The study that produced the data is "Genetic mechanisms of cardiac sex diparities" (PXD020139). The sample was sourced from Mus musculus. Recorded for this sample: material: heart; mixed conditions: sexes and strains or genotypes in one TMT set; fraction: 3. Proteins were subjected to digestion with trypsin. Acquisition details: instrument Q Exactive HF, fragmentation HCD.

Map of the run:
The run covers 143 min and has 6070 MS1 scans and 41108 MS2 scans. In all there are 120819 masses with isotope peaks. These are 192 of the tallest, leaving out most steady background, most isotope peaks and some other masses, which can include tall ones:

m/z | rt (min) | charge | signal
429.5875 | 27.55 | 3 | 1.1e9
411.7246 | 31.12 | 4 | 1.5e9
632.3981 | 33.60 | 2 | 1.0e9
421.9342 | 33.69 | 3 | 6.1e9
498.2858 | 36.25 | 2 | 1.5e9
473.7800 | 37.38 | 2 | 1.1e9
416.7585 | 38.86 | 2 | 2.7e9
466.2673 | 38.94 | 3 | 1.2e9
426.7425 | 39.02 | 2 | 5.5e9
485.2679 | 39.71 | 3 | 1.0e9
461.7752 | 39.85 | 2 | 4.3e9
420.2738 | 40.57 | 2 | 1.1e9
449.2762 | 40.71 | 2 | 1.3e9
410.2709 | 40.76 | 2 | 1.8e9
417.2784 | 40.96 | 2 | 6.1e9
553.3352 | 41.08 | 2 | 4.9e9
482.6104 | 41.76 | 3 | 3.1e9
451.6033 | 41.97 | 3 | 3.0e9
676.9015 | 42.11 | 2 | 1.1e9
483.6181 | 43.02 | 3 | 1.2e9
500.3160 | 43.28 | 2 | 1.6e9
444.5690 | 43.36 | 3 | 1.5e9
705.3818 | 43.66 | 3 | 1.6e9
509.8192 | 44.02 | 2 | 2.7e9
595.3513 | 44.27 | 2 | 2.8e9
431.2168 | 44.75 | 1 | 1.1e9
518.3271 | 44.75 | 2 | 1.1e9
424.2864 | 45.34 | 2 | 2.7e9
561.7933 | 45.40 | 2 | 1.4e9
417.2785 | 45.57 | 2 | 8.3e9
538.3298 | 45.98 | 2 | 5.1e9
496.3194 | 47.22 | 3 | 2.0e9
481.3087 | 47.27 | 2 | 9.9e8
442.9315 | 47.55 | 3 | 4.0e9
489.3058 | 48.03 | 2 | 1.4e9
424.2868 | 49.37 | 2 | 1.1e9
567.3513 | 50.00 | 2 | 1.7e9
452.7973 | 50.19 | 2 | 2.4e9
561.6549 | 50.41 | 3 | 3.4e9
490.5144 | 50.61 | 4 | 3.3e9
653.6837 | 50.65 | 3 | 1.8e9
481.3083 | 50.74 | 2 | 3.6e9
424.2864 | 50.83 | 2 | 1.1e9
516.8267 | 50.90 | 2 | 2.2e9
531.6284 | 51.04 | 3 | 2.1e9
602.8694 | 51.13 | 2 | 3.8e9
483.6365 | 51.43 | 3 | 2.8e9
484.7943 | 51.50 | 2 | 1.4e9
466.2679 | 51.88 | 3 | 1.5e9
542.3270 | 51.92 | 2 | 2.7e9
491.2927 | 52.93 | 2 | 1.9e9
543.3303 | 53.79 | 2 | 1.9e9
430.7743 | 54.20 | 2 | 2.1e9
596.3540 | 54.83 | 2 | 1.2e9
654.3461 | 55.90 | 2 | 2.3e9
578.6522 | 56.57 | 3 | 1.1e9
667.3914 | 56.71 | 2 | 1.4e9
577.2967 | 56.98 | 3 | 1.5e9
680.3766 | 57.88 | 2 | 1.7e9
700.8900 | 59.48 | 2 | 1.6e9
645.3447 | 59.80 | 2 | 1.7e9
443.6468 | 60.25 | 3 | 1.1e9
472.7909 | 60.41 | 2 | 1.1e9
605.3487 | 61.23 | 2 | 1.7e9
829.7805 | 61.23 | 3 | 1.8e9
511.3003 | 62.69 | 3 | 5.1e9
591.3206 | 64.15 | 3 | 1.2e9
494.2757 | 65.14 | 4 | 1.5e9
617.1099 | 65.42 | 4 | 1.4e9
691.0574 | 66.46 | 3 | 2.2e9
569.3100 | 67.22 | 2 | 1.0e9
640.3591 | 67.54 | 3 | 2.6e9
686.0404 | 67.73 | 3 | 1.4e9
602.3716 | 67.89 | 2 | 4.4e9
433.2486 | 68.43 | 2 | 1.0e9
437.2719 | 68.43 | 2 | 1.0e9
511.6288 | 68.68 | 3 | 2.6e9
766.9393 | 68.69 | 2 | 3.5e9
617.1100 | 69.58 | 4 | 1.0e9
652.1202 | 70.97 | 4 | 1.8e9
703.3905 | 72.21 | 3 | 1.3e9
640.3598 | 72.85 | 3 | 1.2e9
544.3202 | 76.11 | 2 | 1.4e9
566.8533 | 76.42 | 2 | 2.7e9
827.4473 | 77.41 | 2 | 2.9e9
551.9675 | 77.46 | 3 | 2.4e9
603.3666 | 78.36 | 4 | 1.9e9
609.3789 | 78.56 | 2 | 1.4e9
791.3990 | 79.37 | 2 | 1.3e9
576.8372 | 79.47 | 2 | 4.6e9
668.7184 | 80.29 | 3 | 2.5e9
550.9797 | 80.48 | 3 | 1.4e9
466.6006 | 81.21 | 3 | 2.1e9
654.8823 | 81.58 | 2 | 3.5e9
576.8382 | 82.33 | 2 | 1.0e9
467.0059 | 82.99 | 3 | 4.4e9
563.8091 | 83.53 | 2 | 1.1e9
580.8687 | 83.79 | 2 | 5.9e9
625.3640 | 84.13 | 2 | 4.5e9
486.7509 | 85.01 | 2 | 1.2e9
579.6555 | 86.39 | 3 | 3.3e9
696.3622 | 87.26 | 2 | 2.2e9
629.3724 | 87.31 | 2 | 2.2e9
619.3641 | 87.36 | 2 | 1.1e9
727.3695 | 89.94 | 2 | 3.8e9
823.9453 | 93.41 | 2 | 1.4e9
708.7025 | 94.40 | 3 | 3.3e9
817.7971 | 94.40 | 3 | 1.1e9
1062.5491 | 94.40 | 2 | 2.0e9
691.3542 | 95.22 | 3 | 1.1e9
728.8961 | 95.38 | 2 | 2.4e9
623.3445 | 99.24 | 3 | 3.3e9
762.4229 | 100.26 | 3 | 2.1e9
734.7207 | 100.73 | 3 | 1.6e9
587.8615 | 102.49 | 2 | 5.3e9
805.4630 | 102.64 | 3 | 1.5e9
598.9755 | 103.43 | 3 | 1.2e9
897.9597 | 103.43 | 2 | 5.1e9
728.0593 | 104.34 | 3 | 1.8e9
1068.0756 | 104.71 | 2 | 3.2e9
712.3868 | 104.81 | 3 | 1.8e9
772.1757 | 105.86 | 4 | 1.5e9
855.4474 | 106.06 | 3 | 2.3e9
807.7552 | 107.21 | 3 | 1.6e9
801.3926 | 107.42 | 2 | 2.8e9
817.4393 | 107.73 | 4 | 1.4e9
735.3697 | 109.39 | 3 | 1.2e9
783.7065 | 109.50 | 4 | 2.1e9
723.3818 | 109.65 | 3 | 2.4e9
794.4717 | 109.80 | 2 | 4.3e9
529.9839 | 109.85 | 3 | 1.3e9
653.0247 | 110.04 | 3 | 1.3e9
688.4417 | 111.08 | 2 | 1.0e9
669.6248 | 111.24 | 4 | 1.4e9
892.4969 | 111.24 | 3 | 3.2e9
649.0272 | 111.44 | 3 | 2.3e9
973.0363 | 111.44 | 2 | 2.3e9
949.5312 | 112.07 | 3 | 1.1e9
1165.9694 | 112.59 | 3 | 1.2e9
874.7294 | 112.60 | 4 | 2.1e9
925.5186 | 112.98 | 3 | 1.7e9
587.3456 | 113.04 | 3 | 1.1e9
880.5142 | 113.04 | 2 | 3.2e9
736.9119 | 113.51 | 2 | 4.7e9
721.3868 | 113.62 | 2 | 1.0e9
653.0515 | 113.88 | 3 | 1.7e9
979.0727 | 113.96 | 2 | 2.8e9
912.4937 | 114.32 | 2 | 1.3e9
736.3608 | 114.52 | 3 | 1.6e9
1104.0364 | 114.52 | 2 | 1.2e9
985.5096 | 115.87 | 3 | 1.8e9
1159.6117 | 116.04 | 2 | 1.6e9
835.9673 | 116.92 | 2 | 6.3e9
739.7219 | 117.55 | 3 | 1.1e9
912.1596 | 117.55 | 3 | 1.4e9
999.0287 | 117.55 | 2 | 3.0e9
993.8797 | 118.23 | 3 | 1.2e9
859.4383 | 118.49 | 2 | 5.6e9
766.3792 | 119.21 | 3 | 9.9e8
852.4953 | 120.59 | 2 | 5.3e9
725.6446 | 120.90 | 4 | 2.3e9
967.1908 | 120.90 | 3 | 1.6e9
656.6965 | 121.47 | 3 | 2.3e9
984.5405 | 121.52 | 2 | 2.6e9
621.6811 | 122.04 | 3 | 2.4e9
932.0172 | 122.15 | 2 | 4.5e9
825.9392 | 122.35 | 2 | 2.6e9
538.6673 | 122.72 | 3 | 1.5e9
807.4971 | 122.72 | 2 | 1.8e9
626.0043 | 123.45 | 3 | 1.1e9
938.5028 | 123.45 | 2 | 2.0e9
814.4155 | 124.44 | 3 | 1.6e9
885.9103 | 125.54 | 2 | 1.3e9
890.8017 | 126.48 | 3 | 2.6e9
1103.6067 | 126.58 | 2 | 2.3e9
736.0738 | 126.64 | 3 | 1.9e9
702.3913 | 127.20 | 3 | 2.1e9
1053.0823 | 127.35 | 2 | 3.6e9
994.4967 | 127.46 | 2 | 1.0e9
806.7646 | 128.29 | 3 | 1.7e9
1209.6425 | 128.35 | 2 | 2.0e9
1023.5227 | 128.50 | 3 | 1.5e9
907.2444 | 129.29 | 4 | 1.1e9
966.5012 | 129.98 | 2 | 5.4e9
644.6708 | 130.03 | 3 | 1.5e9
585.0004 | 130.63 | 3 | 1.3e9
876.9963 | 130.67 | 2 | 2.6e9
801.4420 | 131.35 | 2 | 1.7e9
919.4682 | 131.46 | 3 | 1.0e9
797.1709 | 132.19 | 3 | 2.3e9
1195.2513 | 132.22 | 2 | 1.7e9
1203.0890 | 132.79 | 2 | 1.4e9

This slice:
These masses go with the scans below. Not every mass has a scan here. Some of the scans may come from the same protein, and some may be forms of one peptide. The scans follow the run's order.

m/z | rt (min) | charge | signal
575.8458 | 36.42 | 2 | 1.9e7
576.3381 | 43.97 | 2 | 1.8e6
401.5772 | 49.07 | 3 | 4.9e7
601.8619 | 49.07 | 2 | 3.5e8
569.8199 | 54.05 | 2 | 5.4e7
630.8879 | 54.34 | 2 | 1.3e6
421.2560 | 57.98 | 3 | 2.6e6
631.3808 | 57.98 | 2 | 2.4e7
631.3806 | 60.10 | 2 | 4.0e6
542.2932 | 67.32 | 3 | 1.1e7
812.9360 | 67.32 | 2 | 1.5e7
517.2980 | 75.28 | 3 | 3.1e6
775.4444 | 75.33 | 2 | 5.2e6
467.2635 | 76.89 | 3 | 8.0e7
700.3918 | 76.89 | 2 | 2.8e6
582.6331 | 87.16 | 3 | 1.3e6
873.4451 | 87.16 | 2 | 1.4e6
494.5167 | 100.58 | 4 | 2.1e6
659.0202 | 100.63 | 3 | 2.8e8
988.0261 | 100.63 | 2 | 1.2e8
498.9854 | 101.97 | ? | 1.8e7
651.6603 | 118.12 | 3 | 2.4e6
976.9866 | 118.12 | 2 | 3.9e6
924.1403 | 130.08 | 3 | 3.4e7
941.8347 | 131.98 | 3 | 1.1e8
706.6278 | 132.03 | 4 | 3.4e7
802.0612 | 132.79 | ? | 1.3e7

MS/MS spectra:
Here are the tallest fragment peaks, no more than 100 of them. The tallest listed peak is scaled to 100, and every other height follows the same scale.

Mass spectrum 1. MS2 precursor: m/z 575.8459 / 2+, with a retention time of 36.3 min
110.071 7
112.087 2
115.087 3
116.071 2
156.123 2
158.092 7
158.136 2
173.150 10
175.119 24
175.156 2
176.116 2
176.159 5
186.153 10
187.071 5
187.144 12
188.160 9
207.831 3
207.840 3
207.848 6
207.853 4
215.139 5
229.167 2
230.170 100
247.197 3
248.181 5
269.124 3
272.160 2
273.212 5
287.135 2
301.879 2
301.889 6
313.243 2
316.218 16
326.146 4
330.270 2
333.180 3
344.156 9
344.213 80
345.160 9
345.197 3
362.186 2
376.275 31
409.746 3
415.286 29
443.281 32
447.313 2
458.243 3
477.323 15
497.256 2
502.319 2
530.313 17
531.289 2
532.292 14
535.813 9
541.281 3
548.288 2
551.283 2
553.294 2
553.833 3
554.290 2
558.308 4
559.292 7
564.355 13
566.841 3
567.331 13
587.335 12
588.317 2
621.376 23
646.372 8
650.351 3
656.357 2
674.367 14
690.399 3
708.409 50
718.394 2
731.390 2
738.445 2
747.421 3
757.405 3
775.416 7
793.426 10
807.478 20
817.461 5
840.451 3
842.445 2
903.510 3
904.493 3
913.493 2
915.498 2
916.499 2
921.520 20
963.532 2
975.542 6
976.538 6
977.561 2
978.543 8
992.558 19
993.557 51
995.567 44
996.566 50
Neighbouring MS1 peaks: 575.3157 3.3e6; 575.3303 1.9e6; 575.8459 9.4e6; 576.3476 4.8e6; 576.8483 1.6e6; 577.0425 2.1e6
Potential peptides: {"[+229.1629]-NVSGSTK[+229.1629]": "99%"}
Matched peaks:
tag ion 230.17
b1 344.21
y5 708.41
b2 443.28
y1 376.28
a2 415.29
y4 621.38
y6 807.48
b3 530.31
a1 316.22
y2 477.32
b5 674.37
prec-NH3++ 567.33
y3 564.36
b4 587.34
a5 646.37
b6 775.42
prec-H2O++ 566.84
b6-H2O 757.41
y5-H2O 690.40
a6 747.42
b5-H2O 656.36
a3 502.32

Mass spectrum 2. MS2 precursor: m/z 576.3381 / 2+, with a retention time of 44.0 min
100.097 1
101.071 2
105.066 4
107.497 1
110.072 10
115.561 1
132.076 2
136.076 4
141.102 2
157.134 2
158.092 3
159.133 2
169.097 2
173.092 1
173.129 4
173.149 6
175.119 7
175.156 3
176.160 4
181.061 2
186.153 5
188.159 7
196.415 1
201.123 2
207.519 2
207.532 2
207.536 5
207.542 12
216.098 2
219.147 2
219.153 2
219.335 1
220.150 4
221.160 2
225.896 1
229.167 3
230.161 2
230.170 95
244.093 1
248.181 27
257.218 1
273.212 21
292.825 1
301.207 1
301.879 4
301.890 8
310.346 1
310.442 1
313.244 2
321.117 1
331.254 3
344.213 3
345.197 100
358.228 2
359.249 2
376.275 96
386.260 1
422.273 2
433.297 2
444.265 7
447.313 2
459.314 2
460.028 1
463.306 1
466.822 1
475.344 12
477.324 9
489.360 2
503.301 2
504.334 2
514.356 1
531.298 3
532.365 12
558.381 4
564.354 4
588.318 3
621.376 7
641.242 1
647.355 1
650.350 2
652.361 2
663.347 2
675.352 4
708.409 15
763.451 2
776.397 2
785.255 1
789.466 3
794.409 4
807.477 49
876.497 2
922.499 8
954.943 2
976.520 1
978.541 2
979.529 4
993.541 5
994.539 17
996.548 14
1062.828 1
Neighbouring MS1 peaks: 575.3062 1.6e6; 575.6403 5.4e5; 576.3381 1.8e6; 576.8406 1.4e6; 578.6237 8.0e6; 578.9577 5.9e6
Compared with scan 1, the neutral mass is about 0.98 Da heavier. Shared peaks include scan 1's y1, y2, y3, y4, y5 and y6. Shifted by that mass: scan 1's b1 to 345.20, b2 to 444.27, b3 to 531.30, b4 to 588.32, b5 to 675.35.
Potential peptides: {"[+229.1629]-N[+0.9840]VSGSTK[+229.1629]": "99%"}
Matched peaks:
b1 345.20
y1 376.28
tag ion 230.17
y6 807.48
y5 708.41
y2 477.32
b2 444.27
y4 621.38
y3 564.35
b5 675.35
b4 588.32
b3 531.30
y6-H2O 789.47
y1-NH3 359.25
b6 776.40
a3 503.30
y2-H2O 459.31
a5 647.36

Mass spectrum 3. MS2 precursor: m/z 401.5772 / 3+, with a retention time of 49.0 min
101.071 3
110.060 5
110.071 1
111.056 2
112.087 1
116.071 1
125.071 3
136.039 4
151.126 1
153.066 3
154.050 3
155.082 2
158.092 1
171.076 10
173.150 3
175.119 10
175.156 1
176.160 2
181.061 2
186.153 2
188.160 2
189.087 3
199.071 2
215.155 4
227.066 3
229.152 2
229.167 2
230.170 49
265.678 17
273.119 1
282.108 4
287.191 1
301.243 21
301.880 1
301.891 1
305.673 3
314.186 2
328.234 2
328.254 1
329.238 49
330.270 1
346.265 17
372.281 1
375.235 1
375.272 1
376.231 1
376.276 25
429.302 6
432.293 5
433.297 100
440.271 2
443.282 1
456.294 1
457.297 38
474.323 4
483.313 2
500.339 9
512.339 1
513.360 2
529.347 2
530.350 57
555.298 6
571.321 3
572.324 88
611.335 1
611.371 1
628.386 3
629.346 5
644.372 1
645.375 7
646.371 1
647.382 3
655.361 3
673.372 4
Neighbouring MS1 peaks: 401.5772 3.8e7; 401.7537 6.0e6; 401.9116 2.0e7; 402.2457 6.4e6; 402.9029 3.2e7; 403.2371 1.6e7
Potential peptides: {"[+229.1629]-VQDTPGK[+229.1629]": "99%"}
Matched peaks:
y2 433.30
b3 572.32
y3 530.35
b1 329.24
tag ion 230.17
b2 457.30
y1 376.28
a1 301.24
y3++ 265.68
a4 645.38
a2 429.30
b3-NH3 555.30
b4 673.37
imm Q 101.07
b4-H2O 655.36
b2-NH3 440.27
int PG 155.08
y3-H2O 512.34

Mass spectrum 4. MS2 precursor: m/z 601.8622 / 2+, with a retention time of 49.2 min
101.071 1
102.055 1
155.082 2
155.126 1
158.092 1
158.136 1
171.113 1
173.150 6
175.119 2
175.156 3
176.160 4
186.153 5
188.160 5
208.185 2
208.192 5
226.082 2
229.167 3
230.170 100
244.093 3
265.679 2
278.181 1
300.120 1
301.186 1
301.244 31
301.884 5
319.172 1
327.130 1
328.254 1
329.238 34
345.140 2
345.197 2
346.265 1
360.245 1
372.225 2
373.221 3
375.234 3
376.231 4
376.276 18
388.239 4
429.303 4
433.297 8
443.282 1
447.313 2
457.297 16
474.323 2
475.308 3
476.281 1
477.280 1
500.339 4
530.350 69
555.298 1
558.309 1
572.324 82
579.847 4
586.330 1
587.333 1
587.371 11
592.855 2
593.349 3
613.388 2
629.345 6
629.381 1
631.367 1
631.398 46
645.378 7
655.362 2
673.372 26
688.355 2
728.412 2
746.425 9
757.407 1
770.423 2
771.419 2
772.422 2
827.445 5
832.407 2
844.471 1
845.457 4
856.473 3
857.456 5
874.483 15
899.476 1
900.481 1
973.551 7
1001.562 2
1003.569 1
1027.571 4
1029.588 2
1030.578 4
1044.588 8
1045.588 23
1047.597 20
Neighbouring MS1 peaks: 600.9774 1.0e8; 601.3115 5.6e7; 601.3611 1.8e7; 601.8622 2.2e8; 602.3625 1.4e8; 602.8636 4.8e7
Same neutral mass as scan 3, in a different charge state and at about the same time. Shared peaks include that scan's b1, b2, b3, b4, y1, y2 and y3.
Potential peptides: {"[+229.1629]-VQDTPGK[+229.1629]": "99%"}
Matched peaks:
tag ion 230.17
b3 572.32
y3 530.35
y4 631.40
b1 329.24
a1 301.24
b4 673.37
y1 376.28
b2 457.30
y6 874.48
y5 746.43
y2 433.30
a4 645.38
y6-NH3 857.46
b6 827.45
a2 429.30
y6-H2O 856.47
prec-NH3++ 593.35
int QD 244.09
y5-H2O 728.41
int QDT 345.14
int PG 155.08
y4-H2O 613.39
b4-H2O 655.36
prec-H2O++ 592.86
b5 isotope 771.42
b5 770.42
b3-NH3 555.30
int QDT-H2O 327.13
imm Q 101.07

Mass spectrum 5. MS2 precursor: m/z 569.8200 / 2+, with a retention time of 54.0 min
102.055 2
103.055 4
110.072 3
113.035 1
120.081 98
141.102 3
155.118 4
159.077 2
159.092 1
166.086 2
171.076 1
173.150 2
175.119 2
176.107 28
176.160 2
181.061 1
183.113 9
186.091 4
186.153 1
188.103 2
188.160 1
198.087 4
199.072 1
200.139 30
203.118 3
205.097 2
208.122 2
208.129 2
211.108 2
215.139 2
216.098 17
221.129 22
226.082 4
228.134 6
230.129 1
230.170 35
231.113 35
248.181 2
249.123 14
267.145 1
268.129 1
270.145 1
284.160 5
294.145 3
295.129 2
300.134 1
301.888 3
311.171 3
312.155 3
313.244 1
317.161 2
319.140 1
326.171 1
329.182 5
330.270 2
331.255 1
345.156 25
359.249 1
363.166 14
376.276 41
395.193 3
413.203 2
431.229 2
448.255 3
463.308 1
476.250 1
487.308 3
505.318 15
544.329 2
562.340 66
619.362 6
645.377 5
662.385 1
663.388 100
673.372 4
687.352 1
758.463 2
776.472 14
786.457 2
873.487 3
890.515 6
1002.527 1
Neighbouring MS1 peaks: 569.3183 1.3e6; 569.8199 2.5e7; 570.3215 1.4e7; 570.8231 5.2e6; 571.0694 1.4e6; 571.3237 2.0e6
Potential peptides: {"FTNITGEK[+229.1629]": "99%"}
Matched peaks:
y4 663.39
imm F 120.08
y3 562.34
y1 376.28
tag ion 230.17
b2-H2O 231.11
int NI-CO 200.14
b3-H2O 345.16
a2 221.13
int TN 216.10
y2 505.32
b2 249.12
b3 363.17
y5 776.47
int NI 228.13
y6 890.52
y4-H2O 645.38
int TNI 329.18
int TN-H2O 198.09
int TNI-H2O 311.17
a4 448.26
y2-H2O 487.31
y6-NH3 873.49
int IT 215.14
int TN-CO 188.10
y5-H2O 758.46
y3-H2O 544.33
imm E 102.06
int TG 159.08
b4 476.25
y1-NH3 359.25

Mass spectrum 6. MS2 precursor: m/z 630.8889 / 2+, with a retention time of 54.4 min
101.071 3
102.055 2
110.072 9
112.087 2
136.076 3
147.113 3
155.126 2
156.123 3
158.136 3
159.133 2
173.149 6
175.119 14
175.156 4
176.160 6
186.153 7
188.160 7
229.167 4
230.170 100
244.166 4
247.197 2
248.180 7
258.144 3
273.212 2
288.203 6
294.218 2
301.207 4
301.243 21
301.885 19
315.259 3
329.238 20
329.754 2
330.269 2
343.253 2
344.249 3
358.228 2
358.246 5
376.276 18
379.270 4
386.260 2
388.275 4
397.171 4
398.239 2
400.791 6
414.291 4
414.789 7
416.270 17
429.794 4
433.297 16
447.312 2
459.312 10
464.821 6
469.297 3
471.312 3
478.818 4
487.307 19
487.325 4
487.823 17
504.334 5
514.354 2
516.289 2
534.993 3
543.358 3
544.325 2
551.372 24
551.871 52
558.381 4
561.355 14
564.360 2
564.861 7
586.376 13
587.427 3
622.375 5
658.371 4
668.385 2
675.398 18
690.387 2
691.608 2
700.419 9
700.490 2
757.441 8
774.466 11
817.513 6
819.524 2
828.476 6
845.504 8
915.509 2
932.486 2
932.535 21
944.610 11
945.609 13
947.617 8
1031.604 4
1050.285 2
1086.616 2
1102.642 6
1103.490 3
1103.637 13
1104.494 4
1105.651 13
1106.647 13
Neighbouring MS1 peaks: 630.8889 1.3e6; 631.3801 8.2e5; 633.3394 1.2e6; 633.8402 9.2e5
Potential peptides: {"[+229.1629]-VSAVNGAGK[+229.1629]": "99%"}
Matched peaks:
tag ion 230.17
a1 301.24
y8 932.54
b1 329.24
b3 487.31
y1 376.28
y5 675.40
b2 416.27
y2 433.30
y4 561.36
b4 586.38
y6 774.47
a3 459.31
b5 700.42
y7 845.50
b6 757.44
b7 828.48
y3 504.33
prec-NH3++ 622.38
a4 558.38
y5-NH3 658.37
a2 388.28
b3-H2O 469.30
int SAV 258.14
y8-NH3 915.51
y4-NH3 544.33

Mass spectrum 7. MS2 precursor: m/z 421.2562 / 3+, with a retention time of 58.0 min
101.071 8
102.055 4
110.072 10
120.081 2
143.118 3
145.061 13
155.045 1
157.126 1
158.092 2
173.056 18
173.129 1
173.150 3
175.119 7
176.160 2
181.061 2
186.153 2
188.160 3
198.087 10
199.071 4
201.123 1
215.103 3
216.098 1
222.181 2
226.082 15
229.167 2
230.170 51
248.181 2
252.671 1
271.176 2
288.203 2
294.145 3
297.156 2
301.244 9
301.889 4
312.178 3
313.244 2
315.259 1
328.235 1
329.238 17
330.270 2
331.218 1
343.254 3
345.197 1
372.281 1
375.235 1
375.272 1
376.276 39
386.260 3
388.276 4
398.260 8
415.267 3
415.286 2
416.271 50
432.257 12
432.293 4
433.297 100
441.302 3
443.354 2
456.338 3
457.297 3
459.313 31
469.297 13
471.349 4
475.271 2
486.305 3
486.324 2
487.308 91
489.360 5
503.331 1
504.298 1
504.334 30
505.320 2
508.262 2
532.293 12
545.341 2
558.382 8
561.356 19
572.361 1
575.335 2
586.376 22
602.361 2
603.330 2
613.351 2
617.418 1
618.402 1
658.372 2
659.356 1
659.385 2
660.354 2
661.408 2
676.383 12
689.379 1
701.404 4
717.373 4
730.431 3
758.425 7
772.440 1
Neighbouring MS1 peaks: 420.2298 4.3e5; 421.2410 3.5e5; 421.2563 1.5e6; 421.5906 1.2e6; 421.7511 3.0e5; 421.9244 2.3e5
Compared with scan 6, this peptide measures about 0.98 Da heavier. Recurring here: scan 6's b1, b2, b3, b4, y1, y2, y3 and y4. Shifted by that mass: that scan's b5 to 701.40, b6 to 758.43, y5 to 676.38.
Potential peptides: {"[+229.1629]-VSAVN[+0.9840]GAGK[+229.1629]": "99%"}
Matched peaks:
y2 433.30
b3 487.31
tag ion 230.17
b2 416.27
y1 376.28
a3 459.31
y3 504.33
b4 586.38
y4 561.36
int N[+0.9840]G 173.06
b1 329.24
int N[+0.9840]G-CO 145.06
b3-H2O 469.30
y5 676.38
a1 301.24
b2-H2O 398.26
a4 558.38
b6 758.43
b5 701.40
a2 388.28
int VN[+0.9840] 215.10
a6 730.43
y3-H2O 486.32
y2-H2O 415.29
y5-NH3 659.36
y3++ 252.67

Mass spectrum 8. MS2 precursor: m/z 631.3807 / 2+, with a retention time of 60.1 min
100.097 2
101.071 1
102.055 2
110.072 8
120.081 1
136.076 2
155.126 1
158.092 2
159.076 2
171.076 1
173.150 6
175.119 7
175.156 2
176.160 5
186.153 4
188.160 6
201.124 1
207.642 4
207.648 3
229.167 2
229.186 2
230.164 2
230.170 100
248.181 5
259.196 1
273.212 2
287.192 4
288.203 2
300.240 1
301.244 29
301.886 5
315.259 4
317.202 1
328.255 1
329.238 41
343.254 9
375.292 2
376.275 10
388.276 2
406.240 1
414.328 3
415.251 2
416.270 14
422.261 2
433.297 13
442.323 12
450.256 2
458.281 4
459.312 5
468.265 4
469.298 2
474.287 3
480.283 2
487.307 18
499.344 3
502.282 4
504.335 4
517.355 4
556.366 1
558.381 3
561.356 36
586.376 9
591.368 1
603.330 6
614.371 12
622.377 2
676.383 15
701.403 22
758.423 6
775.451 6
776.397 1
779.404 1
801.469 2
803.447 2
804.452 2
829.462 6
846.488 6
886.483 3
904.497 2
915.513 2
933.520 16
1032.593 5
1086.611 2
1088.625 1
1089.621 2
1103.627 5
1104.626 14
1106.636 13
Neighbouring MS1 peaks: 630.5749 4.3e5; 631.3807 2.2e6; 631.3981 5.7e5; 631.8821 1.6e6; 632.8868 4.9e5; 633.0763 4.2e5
Same neutral mass as scan 7, at another charge, but 2 min later. The peaks in common include scan 7's b4, b5, b6, y1, y2, y3, y4 and y5.
Potential peptides: {"[+229.1629]-VSAVN[+0.9840]GAGK[+229.1629]": "99%"}
Matched peaks:
tag ion 230.17
b1 329.24
y4 561.36
a1 301.24
b5 701.40
b3 487.31
y8 933.52
y5 676.38
b2 416.27
y2 433.30
y1 376.28
b4 586.38
y6 775.45
y7 846.49
b6 758.42
b7 829.46
a3 459.31
y3 504.34
a4 558.38
b8 886.48
a7 801.47
b3-H2O 469.30
prec-H2O++ 622.38
y8-H2O 915.51
int SA 159.08
a2 388.28

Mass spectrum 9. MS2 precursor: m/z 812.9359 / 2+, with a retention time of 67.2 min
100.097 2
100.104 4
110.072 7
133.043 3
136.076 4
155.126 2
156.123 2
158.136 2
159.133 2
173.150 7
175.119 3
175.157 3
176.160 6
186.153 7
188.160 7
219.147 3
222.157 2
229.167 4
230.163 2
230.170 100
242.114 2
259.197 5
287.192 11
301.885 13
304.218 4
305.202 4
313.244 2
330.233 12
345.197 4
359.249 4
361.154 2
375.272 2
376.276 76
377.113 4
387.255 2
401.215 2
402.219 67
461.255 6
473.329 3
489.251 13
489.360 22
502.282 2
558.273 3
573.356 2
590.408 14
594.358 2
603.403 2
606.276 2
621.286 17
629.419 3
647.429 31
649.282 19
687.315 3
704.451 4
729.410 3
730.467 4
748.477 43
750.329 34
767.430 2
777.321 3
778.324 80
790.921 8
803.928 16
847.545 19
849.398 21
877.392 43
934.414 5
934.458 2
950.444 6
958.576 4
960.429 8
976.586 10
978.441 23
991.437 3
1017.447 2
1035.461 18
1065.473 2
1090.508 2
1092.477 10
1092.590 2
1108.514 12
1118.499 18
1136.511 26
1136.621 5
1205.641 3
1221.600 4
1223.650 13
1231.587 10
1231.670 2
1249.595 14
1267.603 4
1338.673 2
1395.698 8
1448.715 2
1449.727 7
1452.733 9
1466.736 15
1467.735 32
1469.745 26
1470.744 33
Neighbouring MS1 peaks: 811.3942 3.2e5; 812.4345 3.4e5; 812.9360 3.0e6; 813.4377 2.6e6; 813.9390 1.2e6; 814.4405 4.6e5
Potential peptides: {"[+229.1629]-GDSC[+57.0215]EVTGTIK[+229.1629]": "99%"}
Matched peaks:
tag ion 230.17
b5 778.32
y1 376.28
b2 402.22
y5 748.48
b6 877.39
a5 750.33
y4 647.43
b9 1136.51
b7 978.44
y2 489.36
a6 849.40
b4 649.28
y6 847.55
b9-H2O 1118.50
b8 1035.46
a4 621.29
prec-H2O++ 803.93
b10 1249.60
y3 590.41
y9 1223.65
b3 489.25
a9 1108.51
b1 287.19
b10-H2O 1231.59
y7 976.59
b7-H2O 960.43
a3 461.26
a7 950.44
a1 259.20
y8 1136.62
y5-H2O 730.47
int SC[+57.0215]E 377.11
a10 1221.60
y1-NH3 359.25
y7-H2O 958.58
y9-H2O 1205.64
imm C(cam) 133.04
y4-H2O 629.42
y10 1338.67
b8-H2O 1017.45

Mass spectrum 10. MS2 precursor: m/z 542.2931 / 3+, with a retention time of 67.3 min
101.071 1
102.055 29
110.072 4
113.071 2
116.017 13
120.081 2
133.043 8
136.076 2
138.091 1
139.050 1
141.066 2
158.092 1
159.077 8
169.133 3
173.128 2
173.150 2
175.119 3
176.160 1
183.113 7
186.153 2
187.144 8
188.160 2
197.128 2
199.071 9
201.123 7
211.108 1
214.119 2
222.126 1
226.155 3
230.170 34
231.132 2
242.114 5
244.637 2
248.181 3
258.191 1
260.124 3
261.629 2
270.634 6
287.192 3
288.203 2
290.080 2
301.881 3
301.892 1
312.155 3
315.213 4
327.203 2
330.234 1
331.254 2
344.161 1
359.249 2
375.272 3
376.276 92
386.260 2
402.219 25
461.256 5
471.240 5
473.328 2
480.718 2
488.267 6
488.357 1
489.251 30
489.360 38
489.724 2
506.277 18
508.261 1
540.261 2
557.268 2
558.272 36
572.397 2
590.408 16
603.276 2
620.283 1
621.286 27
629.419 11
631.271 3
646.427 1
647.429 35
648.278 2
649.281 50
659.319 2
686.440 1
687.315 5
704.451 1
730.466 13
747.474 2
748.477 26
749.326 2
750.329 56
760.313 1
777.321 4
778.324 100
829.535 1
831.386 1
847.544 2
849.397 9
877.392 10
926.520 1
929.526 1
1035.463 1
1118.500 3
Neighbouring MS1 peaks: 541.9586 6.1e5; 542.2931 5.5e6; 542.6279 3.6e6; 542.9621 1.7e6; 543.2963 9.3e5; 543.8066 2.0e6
Same neutral mass as scan 9, in a different charge state and at about the same time. Shared peaks include that scan's b6, b8, y1, y2, y3, y4, y5 and y6.
Potential peptides: {"[+229.1629]-GDSC[+57.0215]EVTGTIK[+229.1629]": "99%"}
Matched peaks:
b5 778.32
y1 376.28
a5 750.33
b4 649.28
y2 489.36
y4 647.43
tag ion 230.17
b3 489.25
imm E 102.06
a4 621.29
y5 748.48
b2 402.22
y3 590.41
y5-H2O 730.47
y4-H2O 629.42
b6 877.39
a6 849.40
int TG 159.08
imm C(cam) 133.04
int VT-H2O 183.11
int VT 201.12
a3 461.26
int TGT-H2O 242.11
b3-H2O 471.24
y4-H2O++ 315.21
b1 287.19
b4-H2O 631.27
b9-H2O 1118.50
int TGT 260.12
y3-H2O 572.40
int C[+57.0215]E 290.08
int VT-CO 173.13
y1-NH3 359.25
int TG-H2O 141.07
y6 847.54
y6-H2O 829.54
b8 1035.46
b5-H2O 760.31

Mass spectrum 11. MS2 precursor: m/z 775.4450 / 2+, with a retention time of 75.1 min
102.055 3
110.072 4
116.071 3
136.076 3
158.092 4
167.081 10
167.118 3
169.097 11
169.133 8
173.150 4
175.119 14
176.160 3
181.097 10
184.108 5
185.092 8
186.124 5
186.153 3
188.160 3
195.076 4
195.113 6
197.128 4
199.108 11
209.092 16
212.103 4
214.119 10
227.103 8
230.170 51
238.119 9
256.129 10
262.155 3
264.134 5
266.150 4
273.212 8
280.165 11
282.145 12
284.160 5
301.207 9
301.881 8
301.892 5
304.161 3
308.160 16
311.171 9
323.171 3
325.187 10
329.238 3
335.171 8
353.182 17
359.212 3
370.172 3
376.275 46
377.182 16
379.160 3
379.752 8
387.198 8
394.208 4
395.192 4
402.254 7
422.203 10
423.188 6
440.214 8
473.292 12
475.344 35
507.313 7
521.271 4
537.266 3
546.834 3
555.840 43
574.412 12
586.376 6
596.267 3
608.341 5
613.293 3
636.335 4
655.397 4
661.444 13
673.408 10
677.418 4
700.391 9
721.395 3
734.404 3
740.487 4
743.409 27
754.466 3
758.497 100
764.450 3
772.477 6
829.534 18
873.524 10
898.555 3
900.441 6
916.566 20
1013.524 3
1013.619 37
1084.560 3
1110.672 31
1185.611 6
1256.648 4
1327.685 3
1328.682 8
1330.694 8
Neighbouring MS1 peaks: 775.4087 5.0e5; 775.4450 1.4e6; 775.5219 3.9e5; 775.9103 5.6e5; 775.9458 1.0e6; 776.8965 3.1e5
Potential peptides: {"EPVNPPSAPSVVK[+229.1629]": "99%"}
Matched peaks:
y5 758.50
tag ion 230.17
y1 376.28
y9++ 555.84
y8 1013.62
y2 475.34
y9 1110.67
y7 916.57
y6 829.53
int PPSA 353.18
b3-H2O 308.16
b2-H2O 209.09
y4 661.44
y3 574.41
int PPS 282.15
a2 199.11
int AP 169.10
b4-H2O 422.20
int PS-H2O 167.08
int VN 214.12
int PSA 256.13
int PVN 311.17
int PSA-H2O 238.12
b4 440.21
int PS 185.09
b2 227.10
int PV-CO 169.13
y8++ 507.31
b4-NH3 423.19
int PP 195.11
int PPS-H2O 264.13
int PSV 284.16
int VN-CO 186.12
int NP-CO 184.11
int NP 212.10
int PSV-H2O 266.15
int PV 197.13
y5-H2O 740.49
y7-H2O 898.56
b5 537.27
int PP-CO 167.12
y9-H2O++ 546.83
a1 102.06

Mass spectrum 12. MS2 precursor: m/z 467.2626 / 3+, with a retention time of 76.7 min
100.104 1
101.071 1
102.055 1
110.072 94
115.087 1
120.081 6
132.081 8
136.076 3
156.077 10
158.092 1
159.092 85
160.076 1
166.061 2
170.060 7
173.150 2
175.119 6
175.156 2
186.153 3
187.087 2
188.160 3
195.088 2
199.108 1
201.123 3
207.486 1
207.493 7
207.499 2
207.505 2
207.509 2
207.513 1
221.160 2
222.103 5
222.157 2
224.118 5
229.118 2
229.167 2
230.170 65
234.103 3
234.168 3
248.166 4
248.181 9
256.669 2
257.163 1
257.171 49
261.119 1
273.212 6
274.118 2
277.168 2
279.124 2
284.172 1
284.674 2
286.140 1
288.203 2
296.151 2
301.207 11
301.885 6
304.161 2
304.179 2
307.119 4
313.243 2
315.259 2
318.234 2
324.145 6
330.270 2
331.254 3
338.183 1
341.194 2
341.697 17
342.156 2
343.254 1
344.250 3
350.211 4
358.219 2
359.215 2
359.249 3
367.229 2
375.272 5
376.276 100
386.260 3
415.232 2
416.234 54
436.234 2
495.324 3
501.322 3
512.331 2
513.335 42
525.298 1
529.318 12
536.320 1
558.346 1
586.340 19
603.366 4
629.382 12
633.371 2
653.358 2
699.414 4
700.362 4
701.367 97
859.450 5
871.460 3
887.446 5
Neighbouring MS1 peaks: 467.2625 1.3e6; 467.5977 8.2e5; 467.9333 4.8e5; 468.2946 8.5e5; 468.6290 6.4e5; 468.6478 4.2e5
Potential peptides: {"[+229.1629]-ADLGDWHK[+229.1629]": "99%"}
Matched peaks:
y1 376.28
b5 701.37
imm H 110.07
imm W 159.09
tag ion 230.17
b2 416.23
y2++ 257.17
y2 513.34
b4 586.34
y3-NH3++ 341.70
b3 529.32
b1 301.21
int WH 324.15
a1 273.21
a6 859.45
b6 887.45
y3++ 350.21
y3 699.41
y1-NH3 359.25
a3 501.32
y2-H2O 495.32
int DL-CO 201.12
y5 871.46
int DL 229.12
y5++ 436.23
int WH-CO 296.15
a4 558.35
int DLG 286.14

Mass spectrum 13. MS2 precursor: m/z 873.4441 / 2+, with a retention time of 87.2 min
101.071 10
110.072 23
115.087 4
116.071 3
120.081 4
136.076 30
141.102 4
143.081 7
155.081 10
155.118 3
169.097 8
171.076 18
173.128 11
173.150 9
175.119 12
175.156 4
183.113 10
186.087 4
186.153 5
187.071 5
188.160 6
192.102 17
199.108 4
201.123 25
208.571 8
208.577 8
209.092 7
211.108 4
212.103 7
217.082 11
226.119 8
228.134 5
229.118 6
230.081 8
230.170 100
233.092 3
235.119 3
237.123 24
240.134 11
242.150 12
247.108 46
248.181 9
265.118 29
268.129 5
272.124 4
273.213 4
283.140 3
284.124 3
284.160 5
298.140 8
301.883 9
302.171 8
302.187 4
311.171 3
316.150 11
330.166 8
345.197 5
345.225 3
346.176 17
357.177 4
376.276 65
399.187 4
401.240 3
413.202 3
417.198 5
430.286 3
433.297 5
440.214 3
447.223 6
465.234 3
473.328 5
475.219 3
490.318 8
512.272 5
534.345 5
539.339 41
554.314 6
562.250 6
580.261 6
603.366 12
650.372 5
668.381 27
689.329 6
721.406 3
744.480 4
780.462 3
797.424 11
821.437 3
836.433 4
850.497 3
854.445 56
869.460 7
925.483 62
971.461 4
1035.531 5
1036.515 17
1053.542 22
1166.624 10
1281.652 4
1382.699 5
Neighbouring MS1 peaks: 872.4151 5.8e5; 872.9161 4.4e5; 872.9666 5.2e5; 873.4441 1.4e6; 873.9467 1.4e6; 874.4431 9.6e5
Potential peptides: {"YTVTDLQAGEEYK[+229.1629]": "99%"}
Matched peaks:
tag ion 230.17
y1 376.28
y6 925.48
y5 854.45
b2-H2O 247.11
y2 539.34
imm Y 136.08
b2 265.12
y3 668.38
int TV 201.12
a2 237.12
y7 1053.54
b3-H2O 346.18
y7-NH3 1036.52
int LQ 242.15
int TD 217.08
int TV-CO 173.13
int VTD 316.15
y4 797.42
y8 1166.62
int TV-H2O 183.11
imm Q 101.07
int TVT 302.17
int VTD-H2O 298.14
int TDL 330.17
int DL 229.12
b4-H2O 447.22
b5-H2O 562.25
b5 580.26
int TVT-H2O 284.16
y7-H2O 1035.53
y10 1382.70
int TVTD 417.20
y3-H2O 650.37
int GE 187.07
int DLQ 357.18
y9 1281.65
y5-H2O 836.43
b4 465.23

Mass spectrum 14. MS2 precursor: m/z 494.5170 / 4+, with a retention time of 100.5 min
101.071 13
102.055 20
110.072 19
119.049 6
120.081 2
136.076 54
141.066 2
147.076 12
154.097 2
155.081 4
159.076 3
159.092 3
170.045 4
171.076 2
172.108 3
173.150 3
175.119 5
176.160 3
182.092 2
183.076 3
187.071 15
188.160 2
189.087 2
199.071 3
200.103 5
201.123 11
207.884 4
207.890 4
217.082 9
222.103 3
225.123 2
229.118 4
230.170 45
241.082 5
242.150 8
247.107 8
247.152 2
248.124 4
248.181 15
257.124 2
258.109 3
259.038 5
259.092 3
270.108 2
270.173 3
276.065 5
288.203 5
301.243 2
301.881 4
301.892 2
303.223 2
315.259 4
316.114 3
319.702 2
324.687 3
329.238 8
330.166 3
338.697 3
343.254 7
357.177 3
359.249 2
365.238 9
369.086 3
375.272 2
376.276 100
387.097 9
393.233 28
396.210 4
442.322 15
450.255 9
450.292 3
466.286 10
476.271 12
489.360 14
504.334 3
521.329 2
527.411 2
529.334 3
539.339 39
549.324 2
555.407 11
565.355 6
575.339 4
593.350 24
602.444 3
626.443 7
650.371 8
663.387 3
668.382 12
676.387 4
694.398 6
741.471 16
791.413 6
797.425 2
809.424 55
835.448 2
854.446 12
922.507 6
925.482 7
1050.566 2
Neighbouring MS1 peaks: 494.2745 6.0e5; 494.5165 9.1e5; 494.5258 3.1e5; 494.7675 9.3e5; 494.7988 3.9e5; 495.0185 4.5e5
Compared with scan 13, this peptide measures about 229.17 Da heavier. Recurring here: scan 13's y1, y2, y3, y4, y5 and y6. Moved by the same mass: that scan's b4 to 694.40, b5 to 809.42.
Potential peptides: {"[+229.1629]-YTVTDLQAGEEYK[+229.1629]": "99%"}
Matched peaks:
y1 376.28
b5 809.42
imm Y 136.08
tag ion 230.17
y2 539.34
b1 393.23
b3 593.35
imm E 102.06
int GE 187.07
imm Q 101.07
b2-H2O 476.27
y3 668.38
y5 854.45
int TV 201.12
a2 466.29
a1 365.24
int TD 217.08
y3-H2O 650.37
int LQ 242.15
y6 925.48
b6 922.51
b5-H2O 791.41
a3 565.36
b4 694.40
int EE-H2O 241.08
int QA 200.10
b4-H2O 676.39
b3-H2O 575.34
int DL 229.12
int AGE 258.11
int GE-CO 159.08
int EE 259.09
int QA-CO 172.11
int GEE 316.11
y2++ 270.17
int DLQ 357.18
int TDL 330.17
int TD-H2O 199.07
int TD-CO 189.09
y4 797.43
y2-H2O 521.33
b7 1050.57
y1-NH3 359.25
int QAG 257.12

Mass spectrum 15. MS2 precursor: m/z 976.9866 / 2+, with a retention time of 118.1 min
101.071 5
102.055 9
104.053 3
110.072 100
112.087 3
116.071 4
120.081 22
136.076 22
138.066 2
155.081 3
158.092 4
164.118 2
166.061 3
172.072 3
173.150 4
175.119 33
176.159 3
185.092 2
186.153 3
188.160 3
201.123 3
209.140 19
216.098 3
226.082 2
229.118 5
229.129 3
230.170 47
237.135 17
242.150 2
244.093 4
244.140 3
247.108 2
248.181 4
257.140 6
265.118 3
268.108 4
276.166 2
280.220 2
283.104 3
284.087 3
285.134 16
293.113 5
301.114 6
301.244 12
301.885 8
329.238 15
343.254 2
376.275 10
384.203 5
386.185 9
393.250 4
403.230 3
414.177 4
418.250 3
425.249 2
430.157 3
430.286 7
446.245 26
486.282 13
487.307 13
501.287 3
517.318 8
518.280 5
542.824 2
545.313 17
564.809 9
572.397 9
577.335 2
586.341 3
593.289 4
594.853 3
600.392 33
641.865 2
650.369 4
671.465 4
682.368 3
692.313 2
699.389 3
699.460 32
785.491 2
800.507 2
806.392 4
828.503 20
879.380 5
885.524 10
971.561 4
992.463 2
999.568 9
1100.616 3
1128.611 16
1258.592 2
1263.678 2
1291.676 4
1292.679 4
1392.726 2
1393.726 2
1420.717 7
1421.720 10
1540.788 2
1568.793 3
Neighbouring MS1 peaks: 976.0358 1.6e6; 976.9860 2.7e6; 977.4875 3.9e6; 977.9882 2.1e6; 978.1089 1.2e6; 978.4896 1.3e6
Potential peptides: {"[+229.1629]-VTGLVEGNEYEFHVM": "99%"}
Matched peaks:
imm H 110.07
tag ion 230.17
b4 600.39
b5 699.46
imm Y 136.08
imm F 120.08
b6 828.50
int HV-CO 209.14
int HV 237.14
int FH 285.13
b9 1128.61
b1 329.24
b3 487.31
a1 301.24
b11 isotope 1421.72
b7 885.52
b8 999.57
y3 386.19
imm E 102.06
a4 572.40
b11 1420.72
b2 430.29
int FH-CO 257.14
int EGN 301.11
int VE 229.12
int FHV 384.20
int EY 293.11
b10 isotope 1292.68
int EFH 414.18
b10 1291.68
int NE 244.09
a5 671.47
a9 1100.62
int EGNE 430.16
int GN 172.07
int VE-CO 201.12
int NE-CO 216.10
int EGN-H2O 283.10
int EY-CO 265.12
imm M 104.05
a11 isotope 1393.73
a6 800.51
a11 1392.73
a10 1263.68
int NE-H2O 226.08

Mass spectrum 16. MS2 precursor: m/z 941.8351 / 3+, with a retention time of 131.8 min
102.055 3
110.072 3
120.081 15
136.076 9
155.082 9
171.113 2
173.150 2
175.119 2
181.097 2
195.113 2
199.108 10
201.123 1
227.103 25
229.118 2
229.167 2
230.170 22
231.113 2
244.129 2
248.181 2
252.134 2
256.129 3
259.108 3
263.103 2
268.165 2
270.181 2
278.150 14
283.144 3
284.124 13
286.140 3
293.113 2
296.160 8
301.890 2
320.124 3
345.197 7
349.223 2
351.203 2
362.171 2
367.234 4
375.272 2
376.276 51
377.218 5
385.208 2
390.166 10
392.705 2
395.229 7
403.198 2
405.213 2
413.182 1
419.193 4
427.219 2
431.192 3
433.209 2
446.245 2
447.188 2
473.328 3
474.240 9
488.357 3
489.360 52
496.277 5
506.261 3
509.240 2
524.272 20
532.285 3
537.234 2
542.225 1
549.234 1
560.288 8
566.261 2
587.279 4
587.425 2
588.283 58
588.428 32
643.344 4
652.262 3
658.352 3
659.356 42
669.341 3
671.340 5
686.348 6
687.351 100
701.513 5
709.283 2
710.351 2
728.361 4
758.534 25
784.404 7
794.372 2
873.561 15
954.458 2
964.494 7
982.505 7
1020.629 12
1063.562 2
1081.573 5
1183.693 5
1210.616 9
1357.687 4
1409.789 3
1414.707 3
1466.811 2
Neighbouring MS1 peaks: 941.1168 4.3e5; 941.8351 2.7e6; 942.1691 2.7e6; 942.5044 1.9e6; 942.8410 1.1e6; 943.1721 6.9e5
Potential peptides: {"[+229.1629]-DENVPPTVEFGPEYFDGLVIK[+229.1629]": "99%"}
Matched peaks:
b4 687.35
b3 588.28
y2 489.36
y1 376.28
a4 659.36
y3 588.43
int PE 227.10
y5 758.53
tag ion 230.17
int PPTVE 524.27
y6 873.56
imm F 120.08
int PPT-H2O 278.15
int GPE 284.12
y7 1020.63
int PT 199.11
int PEY 390.17
int GP 155.08
b2 474.24
b9 1210.62
imm Y 136.08
int PPT 296.16
a3 560.29
b7 982.51
b5 784.40
b7-H2O 964.49
b1 345.20
int VPPT 395.23
b8 1081.57
y4 701.51
int PPTVEF 671.34
y8 1183.69
b10 1357.69
int DGL 286.14
b11 1414.71
int PEYFD 652.26
int FDG 320.12
y10 1409.79
b4-H2O 669.34
int EFGP 431.19
imm E 102.06
int PTVE 427.22
int VE 229.12
int PT-H2O 181.10
b8-H2O 1063.56
a2 446.25
int DGLV 385.21
int VEFG 433.21
y11 1466.81
int GLV 270.18
int GL 171.11
int EY 293.11
int PEYFDG 709.28
int PEYF 537.23
int PP 195.11
int FD 263.10
int GPEY 447.19
int TV 201.12

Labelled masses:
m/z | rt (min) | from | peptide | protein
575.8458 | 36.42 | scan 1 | [+229.1629]-NVSGSTK[+229.1629] | Ttn
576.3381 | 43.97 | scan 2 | [+229.1629]-N[+0.9840]VSGSTK[+229.1629] | Ttn
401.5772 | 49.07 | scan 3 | [+229.1629]-VQDTPGK[+229.1629] | Ttn
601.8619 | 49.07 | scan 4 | [+229.1629]-VQDTPGK[+229.1629] | Ttn
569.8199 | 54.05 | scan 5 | FTNITGEK[+229.1629] | Ttn
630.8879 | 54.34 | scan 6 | [+229.1629]-VSAVNGAGK[+229.1629] | Ttn
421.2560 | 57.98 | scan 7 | [+229.1629]-VSAVN[+0.9840]GAGK[+229.1629] | Ttn
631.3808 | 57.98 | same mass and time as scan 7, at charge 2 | [+229.1629]-VSAVN[+0.9840]GAGK[+229.1629] | Ttn
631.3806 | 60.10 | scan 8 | [+229.1629]-VSAVN[+0.9840]GAGK[+229.1629] | Ttn
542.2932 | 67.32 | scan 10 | [+229.1629]-GDSC[+57.0215]EVTGTIK[+229.1629] | Ttn
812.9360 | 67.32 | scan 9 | [+229.1629]-GDSC[+57.0215]EVTGTIK[+229.1629] | Ttn
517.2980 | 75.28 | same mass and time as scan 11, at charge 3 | EPVNPPSAPSVVK[+229.1629] | Ttn
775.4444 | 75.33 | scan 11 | EPVNPPSAPSVVK[+229.1629] | Ttn
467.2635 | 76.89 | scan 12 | [+229.1629]-ADLGDWHK[+229.1629] | Ttn
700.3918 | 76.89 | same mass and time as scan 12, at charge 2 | [+229.1629]-ADLGDWHK[+229.1629] | Ttn
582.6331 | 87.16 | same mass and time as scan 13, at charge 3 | YTVTDLQAGEEYK[+229.1629] | Ttn
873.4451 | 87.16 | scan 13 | YTVTDLQAGEEYK[+229.1629] | Ttn
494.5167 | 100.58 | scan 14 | [+229.1629]-YTVTDLQAGEEYK[+229.1629] | Ttn
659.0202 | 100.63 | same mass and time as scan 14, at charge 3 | [+229.1629]-YTVTDLQAGEEYK[+229.1629] | Ttn
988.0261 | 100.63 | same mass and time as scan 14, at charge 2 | [+229.1629]-YTVTDLQAGEEYK[+229.1629] | Ttn
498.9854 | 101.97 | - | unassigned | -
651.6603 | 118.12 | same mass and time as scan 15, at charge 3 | [+229.1629]-VTGLVEGNEYEFHVM | Ttn
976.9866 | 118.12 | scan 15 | [+229.1629]-VTGLVEGNEYEFHVM | Ttn
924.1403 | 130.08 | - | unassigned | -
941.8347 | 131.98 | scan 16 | [+229.1629]-DENVPPTVEFGPEYFDGLVIK[+229.1629] | Ttn
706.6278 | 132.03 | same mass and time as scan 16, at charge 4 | [+229.1629]-DENVPPTVEFGPEYFDGLVIK[+229.1629] | Ttn
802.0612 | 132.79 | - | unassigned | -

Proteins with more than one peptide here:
- Scans 1, 2, 3, 4, 5, 6, 7, 8, 9, 10, 11, 12, 13, 14, 15 and 16: 10 peptides of Titin (Ttn, A2ASS6). These scans cover residues 29740-29760, 29824-29830, 29837-29843, 29850-29857, 30003-30017, 30038-30050, 30084-30091, 30102-30114 and 30117-30136 of its 35213 residues.